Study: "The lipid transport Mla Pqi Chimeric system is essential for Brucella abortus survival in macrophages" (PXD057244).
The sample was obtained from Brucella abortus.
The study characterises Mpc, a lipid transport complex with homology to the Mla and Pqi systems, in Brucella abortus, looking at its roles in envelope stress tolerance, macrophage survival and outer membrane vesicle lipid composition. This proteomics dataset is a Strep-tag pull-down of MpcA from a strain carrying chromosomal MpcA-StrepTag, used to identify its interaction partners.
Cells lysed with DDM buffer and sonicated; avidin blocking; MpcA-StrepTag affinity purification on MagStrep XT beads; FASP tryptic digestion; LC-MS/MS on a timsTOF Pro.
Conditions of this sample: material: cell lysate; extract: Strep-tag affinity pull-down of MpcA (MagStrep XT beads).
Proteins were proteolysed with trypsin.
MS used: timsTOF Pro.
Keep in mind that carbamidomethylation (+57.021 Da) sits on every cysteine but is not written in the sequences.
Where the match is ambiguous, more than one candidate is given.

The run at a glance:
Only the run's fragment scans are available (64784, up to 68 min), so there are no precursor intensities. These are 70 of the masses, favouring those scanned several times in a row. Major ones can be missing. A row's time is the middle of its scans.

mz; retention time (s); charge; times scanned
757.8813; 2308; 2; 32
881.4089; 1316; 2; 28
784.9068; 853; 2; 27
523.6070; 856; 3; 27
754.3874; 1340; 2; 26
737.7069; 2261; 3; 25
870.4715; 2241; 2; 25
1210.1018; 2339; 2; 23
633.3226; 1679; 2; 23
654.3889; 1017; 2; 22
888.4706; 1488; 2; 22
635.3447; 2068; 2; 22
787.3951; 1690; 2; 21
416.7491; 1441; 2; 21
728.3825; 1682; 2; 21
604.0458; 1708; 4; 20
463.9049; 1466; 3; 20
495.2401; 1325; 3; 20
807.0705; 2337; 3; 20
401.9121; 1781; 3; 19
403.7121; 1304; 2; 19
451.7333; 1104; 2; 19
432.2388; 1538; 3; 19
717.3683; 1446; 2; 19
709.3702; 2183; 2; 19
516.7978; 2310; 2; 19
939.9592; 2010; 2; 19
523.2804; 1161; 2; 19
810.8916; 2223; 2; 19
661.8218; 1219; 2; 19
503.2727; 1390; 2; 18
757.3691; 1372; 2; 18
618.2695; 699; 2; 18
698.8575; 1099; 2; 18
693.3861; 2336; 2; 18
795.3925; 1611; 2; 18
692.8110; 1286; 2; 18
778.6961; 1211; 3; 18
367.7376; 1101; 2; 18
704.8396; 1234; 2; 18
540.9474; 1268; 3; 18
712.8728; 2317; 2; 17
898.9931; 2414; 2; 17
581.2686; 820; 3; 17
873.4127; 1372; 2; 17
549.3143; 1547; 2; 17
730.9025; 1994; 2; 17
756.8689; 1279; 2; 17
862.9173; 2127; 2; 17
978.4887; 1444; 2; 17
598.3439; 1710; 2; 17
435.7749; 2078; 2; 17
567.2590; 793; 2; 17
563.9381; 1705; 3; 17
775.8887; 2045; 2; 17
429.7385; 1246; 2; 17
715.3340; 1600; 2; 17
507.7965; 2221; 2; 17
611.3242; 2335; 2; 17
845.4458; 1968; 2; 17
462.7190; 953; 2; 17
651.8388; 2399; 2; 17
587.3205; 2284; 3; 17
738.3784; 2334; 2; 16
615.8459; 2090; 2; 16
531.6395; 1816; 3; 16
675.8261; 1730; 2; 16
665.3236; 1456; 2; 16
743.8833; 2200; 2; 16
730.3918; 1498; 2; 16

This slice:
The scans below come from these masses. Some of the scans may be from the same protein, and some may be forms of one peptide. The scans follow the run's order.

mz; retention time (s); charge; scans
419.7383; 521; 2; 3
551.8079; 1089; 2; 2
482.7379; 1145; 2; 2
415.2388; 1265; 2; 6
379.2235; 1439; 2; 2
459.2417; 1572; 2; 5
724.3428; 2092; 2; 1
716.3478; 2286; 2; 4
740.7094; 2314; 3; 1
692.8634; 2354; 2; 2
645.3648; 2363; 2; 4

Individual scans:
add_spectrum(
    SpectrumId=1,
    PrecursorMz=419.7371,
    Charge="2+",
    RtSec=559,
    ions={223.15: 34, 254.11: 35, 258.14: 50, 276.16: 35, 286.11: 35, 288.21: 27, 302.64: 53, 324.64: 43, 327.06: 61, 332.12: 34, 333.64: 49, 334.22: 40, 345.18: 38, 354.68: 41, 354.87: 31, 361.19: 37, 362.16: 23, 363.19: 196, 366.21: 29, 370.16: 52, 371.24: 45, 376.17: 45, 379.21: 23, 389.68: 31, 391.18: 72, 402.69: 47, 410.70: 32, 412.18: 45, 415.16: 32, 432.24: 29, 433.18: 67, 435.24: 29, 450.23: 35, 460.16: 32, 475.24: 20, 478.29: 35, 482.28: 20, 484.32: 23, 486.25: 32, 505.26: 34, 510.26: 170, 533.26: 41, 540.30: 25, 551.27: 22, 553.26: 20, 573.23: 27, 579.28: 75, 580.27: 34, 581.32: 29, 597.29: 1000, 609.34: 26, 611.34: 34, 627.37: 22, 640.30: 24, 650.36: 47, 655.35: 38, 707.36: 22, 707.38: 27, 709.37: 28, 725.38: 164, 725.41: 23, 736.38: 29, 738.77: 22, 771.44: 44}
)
ID: LKSFSEK
ID confidence: 98%
Labelled peaks:
y2-18: 258.14
y3-18: 345.18
y6-17^2: 354.68
y3: 363.19
int. KSFS: 450.23
y4: 510.26
y5-18: 579.28
y5-17: 580.27
y5: 597.29
y6-18: 707.38
y6: 725.38

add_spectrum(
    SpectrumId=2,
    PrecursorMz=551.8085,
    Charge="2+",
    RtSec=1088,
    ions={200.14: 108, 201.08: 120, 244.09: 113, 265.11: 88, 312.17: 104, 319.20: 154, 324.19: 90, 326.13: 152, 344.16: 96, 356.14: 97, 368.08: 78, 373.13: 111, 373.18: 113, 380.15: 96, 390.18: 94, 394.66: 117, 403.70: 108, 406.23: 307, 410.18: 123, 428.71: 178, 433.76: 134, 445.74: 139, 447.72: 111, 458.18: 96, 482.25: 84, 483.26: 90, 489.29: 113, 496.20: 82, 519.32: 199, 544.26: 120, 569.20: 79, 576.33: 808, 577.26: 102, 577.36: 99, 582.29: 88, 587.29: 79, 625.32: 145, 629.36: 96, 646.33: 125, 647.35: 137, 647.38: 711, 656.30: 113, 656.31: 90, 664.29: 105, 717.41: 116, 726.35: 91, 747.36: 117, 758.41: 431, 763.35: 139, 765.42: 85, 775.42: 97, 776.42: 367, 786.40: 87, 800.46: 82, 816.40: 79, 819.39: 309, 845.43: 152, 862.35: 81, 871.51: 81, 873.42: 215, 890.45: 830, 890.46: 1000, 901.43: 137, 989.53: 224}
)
ID: LVNEAGLSTAK
ID confidence: 99%
Labelled peaks:
y3: 319.20
y7^2: 324.19
y4: 406.23
y9^2: 445.74
y5: 519.32
y6: 576.33
y7-18: 629.36
y7: 647.38
y8-18: 758.41
y8: 776.42
y9-17: 873.42
y9: 890.45
y10: 989.53

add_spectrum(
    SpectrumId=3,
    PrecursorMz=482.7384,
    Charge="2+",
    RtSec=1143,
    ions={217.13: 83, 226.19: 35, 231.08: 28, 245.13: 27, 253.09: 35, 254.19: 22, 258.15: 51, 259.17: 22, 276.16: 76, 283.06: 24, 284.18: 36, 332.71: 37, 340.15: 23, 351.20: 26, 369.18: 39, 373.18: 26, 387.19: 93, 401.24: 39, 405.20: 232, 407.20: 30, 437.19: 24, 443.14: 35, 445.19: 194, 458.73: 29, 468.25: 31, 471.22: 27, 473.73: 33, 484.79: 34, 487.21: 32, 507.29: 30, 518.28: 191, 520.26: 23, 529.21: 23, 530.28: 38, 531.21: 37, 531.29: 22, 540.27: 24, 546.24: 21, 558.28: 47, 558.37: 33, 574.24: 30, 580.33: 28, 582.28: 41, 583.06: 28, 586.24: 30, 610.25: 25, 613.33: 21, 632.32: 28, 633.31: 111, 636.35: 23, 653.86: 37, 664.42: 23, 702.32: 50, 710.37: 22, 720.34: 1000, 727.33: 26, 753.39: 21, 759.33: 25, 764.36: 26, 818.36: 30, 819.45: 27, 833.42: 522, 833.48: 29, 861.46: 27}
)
ID: MLSDIEEK
ID confidence: 99%
Labelled peaks:
a2: 217.13
b2: 245.13
y2-18: 258.15
y2: 276.16
y3-18: 387.19
y3: 405.20
int. SDIE: 445.19
parent-18^2: 473.73
y4: 518.28
y5: 633.31
y6-18: 702.32
y6: 720.34
b7: 818.36
y7: 833.42

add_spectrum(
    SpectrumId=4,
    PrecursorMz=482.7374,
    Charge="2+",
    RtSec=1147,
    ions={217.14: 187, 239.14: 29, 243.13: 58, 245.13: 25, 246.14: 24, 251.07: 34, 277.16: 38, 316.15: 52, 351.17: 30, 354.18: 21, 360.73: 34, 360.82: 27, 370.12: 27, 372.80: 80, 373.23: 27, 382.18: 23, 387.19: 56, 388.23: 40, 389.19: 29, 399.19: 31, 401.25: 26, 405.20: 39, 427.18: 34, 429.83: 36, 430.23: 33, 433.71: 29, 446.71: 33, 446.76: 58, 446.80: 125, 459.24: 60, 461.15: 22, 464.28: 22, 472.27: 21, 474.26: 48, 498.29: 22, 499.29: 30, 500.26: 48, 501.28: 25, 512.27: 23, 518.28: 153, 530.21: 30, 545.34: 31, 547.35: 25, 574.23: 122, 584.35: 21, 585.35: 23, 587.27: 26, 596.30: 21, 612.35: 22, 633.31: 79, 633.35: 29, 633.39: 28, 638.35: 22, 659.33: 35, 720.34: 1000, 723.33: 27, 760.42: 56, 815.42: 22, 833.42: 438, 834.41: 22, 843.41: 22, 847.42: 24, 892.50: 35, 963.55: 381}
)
Same precursor as scan 3 and at about the same time. The peaks in common include scan 3's b2, y3, y4, y5, y6 and y7.
ID: MLSDIEEK
ID confidence: 99%
Labelled peaks:
a2: 217.14
int. IE: 243.13
b2: 245.13
int. LSD: 316.15
y3-18: 387.19
y3: 405.20
y4: 518.28
y5: 633.31
y6: 720.34
y7-18: 815.42
y7: 833.42

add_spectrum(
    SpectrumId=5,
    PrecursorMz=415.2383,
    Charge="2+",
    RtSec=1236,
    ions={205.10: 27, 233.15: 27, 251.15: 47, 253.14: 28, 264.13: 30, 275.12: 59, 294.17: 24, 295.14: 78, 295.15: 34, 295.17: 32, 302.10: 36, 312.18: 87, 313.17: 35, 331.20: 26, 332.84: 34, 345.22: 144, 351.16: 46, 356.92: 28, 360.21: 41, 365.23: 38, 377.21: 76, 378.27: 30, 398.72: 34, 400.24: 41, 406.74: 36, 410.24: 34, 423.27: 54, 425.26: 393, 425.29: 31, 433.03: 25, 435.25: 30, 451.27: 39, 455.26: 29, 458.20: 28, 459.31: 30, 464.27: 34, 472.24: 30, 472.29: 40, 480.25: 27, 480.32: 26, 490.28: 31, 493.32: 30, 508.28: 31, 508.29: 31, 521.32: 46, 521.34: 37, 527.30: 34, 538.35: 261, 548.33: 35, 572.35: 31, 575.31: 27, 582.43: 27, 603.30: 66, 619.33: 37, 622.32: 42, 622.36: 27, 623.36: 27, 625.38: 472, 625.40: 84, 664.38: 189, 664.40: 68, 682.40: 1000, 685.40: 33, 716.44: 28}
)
ID: FGSLLHR
ID confidence: 99%
Labelled peaks:
int. LH: 251.15
a3: 264.13
y2-18: 294.17
y2-17: 295.15
y2: 312.18
y3: 425.26
int. SLLH: 451.27
y4-17: 521.32
y4: 538.35
y5: 625.38
y6-18: 664.40
y6: 682.40

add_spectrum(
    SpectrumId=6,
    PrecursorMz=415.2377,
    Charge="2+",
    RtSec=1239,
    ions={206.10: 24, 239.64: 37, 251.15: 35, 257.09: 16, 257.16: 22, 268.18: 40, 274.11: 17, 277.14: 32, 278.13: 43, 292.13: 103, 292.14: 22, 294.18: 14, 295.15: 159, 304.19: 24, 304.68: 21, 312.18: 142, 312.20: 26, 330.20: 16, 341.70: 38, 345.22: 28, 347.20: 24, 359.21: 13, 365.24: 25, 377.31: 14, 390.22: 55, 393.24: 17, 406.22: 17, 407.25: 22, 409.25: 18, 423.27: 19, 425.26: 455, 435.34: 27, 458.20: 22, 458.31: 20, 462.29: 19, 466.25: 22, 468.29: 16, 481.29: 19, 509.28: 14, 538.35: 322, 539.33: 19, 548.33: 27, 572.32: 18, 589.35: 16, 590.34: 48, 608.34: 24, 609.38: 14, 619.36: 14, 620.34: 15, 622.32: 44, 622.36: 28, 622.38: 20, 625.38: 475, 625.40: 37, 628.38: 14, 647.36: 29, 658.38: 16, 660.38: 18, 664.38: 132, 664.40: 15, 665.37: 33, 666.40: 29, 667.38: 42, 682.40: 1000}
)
The same precursor as scan 5 and at about the same time. The peaks in common include scan 5's y2, y3, y4, y5 and y6.
ID: FGSLLHR
ID confidence: 99%
Labelled peaks:
b3-18: 274.11
b3: 292.13
y2-17: 295.15
y5-18^2: 304.19
y5-17^2: 304.68
y2: 312.18
y6^2: 341.70
y3-18: 407.25
y3: 425.26
y4: 538.35
y5: 625.38
y6-17: 665.37
y6: 682.40

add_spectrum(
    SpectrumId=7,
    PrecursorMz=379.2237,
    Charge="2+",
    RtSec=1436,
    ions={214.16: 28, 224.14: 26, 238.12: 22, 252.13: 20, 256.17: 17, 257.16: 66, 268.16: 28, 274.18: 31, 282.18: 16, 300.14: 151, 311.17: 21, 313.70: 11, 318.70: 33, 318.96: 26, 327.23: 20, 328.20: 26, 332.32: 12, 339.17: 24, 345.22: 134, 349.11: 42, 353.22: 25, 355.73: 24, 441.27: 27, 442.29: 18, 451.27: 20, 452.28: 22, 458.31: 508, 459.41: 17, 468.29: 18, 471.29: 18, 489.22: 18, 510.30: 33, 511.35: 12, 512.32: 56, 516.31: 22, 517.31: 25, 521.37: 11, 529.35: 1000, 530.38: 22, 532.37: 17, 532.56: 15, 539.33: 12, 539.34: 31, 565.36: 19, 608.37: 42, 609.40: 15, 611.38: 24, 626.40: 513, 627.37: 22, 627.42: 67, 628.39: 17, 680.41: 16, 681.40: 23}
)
ID: MPAIAVR
ID confidence: 99%
Labelled peaks:
int. AIA: 256.17
y2-17: 257.16
int. PAI: 282.18
b3: 300.14
y6^2: 313.70
y3-17: 328.20
y3: 345.22
int. PAIA: 353.22
int. PAIAV: 452.28
y4: 458.31
y5-17: 512.32
y5: 529.35
y6: 626.40

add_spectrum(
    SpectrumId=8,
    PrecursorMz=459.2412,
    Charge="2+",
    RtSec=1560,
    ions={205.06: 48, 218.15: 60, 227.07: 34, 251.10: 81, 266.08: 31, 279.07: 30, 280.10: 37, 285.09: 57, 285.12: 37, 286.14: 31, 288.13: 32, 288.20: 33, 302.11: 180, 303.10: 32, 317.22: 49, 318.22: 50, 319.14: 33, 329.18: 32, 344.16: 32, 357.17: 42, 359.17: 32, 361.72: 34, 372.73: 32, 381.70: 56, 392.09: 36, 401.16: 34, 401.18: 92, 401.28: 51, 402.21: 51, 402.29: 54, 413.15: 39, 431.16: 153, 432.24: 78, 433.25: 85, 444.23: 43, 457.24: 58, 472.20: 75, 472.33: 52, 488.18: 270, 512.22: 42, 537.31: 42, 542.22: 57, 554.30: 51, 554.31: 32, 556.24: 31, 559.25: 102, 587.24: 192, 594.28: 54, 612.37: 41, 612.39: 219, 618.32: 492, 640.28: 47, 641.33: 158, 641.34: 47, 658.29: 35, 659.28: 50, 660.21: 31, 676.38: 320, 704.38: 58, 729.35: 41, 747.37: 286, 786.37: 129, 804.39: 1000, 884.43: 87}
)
ID: LGEWDVAK
ID confidence: 99%
Labelled peaks:
y2: 218.15
int. DVA: 286.14
y3: 317.22
int. WDV: 401.18
int. EWD-18: 413.15
int. EWD: 431.16
y4: 432.24
int. GEWD: 488.18
y5: 618.32
y6-18: 729.35
y6: 747.37
y7-18: 786.37
y7: 804.39

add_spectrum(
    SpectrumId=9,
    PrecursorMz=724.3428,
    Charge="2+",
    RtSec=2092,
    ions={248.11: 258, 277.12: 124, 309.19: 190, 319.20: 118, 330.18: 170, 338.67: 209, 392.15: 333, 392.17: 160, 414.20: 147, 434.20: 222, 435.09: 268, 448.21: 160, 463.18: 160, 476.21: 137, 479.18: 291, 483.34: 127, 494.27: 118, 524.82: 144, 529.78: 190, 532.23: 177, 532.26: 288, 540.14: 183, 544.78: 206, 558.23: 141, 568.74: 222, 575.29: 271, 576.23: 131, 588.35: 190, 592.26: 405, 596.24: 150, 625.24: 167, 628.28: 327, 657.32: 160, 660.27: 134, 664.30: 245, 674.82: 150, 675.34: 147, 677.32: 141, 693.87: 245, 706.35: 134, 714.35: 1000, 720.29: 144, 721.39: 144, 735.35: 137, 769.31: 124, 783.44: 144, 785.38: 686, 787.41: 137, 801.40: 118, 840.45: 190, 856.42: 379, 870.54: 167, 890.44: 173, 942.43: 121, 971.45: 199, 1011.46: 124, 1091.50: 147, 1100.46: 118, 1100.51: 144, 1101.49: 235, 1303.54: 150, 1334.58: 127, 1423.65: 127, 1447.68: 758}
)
ID: LSFEDAAGYTM[+15.9949]VK
ID confidence: 99%
Labelled peaks:
b3-18: 330.18
int. FEDA: 463.18
y4: 494.27
b5: 592.26
y5: 657.32
y6: 714.35
y7-64: 721.39
y7: 785.38
y8: 856.42
y9: 971.45
y10: 1100.51
y12: 1334.58
parent: 1447.68

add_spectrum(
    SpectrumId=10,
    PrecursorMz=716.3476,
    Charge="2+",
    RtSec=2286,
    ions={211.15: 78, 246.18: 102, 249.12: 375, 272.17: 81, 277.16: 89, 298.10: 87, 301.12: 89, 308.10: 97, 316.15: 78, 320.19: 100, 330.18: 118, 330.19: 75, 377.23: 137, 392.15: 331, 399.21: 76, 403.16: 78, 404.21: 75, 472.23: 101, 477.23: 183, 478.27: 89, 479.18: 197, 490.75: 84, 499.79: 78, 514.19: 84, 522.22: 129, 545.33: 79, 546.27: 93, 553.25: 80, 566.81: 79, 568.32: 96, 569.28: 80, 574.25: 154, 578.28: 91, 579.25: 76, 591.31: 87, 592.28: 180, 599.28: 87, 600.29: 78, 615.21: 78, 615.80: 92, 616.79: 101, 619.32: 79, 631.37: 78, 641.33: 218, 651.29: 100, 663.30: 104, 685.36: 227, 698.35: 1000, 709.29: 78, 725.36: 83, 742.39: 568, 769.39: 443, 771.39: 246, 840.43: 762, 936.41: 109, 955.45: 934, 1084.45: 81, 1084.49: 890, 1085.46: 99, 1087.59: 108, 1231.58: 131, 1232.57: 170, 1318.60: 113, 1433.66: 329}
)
Relative to scan 9, the neutral mass is about 15.99 Da lighter. Shifted by that mass: scan 9's y4 to 478.27, y5 to 641.33, y6 to 698.35, y7 to 769.39, y8 to 840.43.
ID: LSFEDAAGYTMVK
ID confidence: 99%
Labelled peaks:
y2: 246.18
a3: 320.19
b3-18: 330.18
y3: 377.23
int. FED: 392.15
b4: 477.23
y4: 478.27
int. SFED: 479.18
b5-18: 574.25
y5: 641.33
y12-17^2: 651.29
b6: 663.30
y6: 698.35
y7: 769.39
y8: 840.43
b9-18: 936.41
y9: 955.45
y10: 1084.49
y11: 1231.58
y12: 1318.60

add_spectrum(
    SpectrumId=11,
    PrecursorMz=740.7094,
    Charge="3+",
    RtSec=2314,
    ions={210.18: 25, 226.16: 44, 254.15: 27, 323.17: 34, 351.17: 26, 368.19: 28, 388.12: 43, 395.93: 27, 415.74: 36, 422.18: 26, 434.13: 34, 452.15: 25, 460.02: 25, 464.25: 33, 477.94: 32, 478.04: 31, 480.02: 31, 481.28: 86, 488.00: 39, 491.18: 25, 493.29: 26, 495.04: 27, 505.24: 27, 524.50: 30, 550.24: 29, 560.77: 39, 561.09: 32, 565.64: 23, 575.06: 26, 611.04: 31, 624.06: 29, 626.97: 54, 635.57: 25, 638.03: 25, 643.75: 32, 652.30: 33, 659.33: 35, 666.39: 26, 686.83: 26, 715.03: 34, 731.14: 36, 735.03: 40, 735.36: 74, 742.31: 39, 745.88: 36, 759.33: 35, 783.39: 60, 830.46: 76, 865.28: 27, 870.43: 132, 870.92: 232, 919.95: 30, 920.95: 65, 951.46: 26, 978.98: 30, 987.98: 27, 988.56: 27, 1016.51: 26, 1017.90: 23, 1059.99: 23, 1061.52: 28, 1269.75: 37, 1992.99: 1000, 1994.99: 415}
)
ID: LNPGVSSSSFDLADPARPFSR
ID confidence: 90%
Labelled peaks:
int. PGV: 254.15
y7^2: 415.74
b5-17: 464.25
b5: 481.28
parent-17^3: 735.03
parent-17^3 13C: 735.36
y14^2: 783.39
y7: 830.46
y16^2: 870.43
y17^2: 919.95
y19-18^2: 987.98
y9: 1016.51
y19: 1992.99

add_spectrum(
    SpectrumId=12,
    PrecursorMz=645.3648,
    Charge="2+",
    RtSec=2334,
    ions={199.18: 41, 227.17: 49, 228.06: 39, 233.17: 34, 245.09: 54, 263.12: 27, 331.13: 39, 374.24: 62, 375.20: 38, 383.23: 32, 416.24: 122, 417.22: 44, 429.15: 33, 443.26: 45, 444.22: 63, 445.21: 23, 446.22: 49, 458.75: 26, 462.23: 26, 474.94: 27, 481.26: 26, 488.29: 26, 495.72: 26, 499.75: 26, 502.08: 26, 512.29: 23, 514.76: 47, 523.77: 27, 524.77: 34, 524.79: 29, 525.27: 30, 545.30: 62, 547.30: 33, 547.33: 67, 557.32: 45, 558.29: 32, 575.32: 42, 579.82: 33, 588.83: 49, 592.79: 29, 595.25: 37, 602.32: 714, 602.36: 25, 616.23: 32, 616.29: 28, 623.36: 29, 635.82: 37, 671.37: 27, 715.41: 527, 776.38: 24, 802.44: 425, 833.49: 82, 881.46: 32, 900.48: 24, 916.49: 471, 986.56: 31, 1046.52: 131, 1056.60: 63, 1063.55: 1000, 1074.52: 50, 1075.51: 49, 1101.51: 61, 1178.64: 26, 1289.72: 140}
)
ID: IIFNSIGQLER
ID confidence: 99%
Labelled peaks:
a2: 199.18
b2: 227.17
b3: 374.24
int. IFN: 375.20
y8^2: 458.75
b4: 488.29
y9-17^2: 523.77
y4: 545.30
b5-18: 557.32
b5-17: 558.29
b5: 575.32
y10-18^2: 579.82
y10^2: 588.83
y5: 602.32
b6-17: 671.37
y6: 715.41
y7: 802.44
y8: 916.49
b9: 986.56
y9-17: 1046.52
y9: 1063.55
parent: 1289.72

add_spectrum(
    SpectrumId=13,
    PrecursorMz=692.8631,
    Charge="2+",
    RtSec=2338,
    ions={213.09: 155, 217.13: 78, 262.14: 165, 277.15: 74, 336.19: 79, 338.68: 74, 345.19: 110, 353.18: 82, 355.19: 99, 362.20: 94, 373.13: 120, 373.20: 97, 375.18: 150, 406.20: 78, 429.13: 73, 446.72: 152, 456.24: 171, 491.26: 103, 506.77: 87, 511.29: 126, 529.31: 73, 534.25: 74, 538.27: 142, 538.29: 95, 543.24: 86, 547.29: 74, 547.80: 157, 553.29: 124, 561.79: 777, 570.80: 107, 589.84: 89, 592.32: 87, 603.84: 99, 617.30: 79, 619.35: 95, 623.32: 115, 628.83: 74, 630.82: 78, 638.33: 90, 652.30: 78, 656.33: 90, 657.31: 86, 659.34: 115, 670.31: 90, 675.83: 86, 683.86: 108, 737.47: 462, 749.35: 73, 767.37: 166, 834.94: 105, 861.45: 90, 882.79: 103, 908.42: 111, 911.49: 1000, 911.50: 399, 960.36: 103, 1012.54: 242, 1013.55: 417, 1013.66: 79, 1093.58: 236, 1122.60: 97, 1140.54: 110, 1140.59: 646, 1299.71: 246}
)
ID: MIQTPYYLIDK
ID confidence: 90%
Labelled peaks:
a2: 217.13
y2: 262.14
y7^2: 456.24
y8^2: 506.77
b5-18: 553.29
y9-18^2: 561.79
y9^2: 570.80
parent-18^2: 683.86
y7: 911.49
y8: 1012.54
y9-18: 1122.60
y9: 1140.59

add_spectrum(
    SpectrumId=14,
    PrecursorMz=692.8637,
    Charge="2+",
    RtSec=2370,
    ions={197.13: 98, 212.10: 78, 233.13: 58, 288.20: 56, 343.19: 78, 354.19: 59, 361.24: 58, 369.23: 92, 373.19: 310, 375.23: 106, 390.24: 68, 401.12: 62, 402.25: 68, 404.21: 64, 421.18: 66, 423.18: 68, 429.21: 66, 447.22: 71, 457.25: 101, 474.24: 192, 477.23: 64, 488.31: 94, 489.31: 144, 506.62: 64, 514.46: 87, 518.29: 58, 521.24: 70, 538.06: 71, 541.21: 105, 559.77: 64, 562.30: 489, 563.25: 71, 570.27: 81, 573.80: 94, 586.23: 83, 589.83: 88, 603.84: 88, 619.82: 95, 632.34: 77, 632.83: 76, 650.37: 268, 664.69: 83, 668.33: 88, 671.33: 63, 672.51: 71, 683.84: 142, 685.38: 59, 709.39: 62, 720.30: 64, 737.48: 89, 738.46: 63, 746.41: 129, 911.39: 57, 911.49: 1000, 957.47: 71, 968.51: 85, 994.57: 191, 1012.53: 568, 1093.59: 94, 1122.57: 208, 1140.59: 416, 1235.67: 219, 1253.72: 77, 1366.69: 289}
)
The same precursor as scan 13. The peaks in common include scan 13's y7, y8 and y9.
ID: MIQTPYYLIDK
ID confidence: 90%
Labelled peaks:
b3: 373.19
int. YLI: 390.24
b4: 474.24
y4: 488.31
y9-17^2: 562.30
y7: 911.49
y8: 1012.53
y9-18: 1122.57
y9: 1140.59
y10-18: 1235.67

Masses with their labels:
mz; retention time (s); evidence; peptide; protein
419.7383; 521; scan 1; LKSFSEK; nspC
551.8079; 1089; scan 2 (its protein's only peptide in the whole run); LVNEAGLSTAK; ddlA (rests on one peptide)
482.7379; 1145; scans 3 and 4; MLSDIEEK; nspC
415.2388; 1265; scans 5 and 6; FGSLLHR; nspC
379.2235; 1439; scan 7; MPAIAVR; nspC
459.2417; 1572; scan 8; LGEWDVAK; nspC
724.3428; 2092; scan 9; LSFEDAAGYTM[+15.9949]VK; nspC
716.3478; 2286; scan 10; LSFEDAAGYTMVK; nspC
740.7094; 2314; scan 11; LNPGVSSSSFDLADPARPFSR; nspC
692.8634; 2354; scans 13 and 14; MIQTPYYLIDK; nspC
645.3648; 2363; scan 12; IIFNSIGQLER; nspC

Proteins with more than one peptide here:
- Scans 1, 3, 4, 5, 6, 7, 8, 9, 10, 11, 12, 13 and 14: 9 peptides of Carboxynorspermidine/carboxyspermidine decarboxylase (nspC, Q57F25). These scans cover residues 1-11, 96-106, 120-148, 176-190, 216-222, 316-328 and 337-343 of its 365 residues.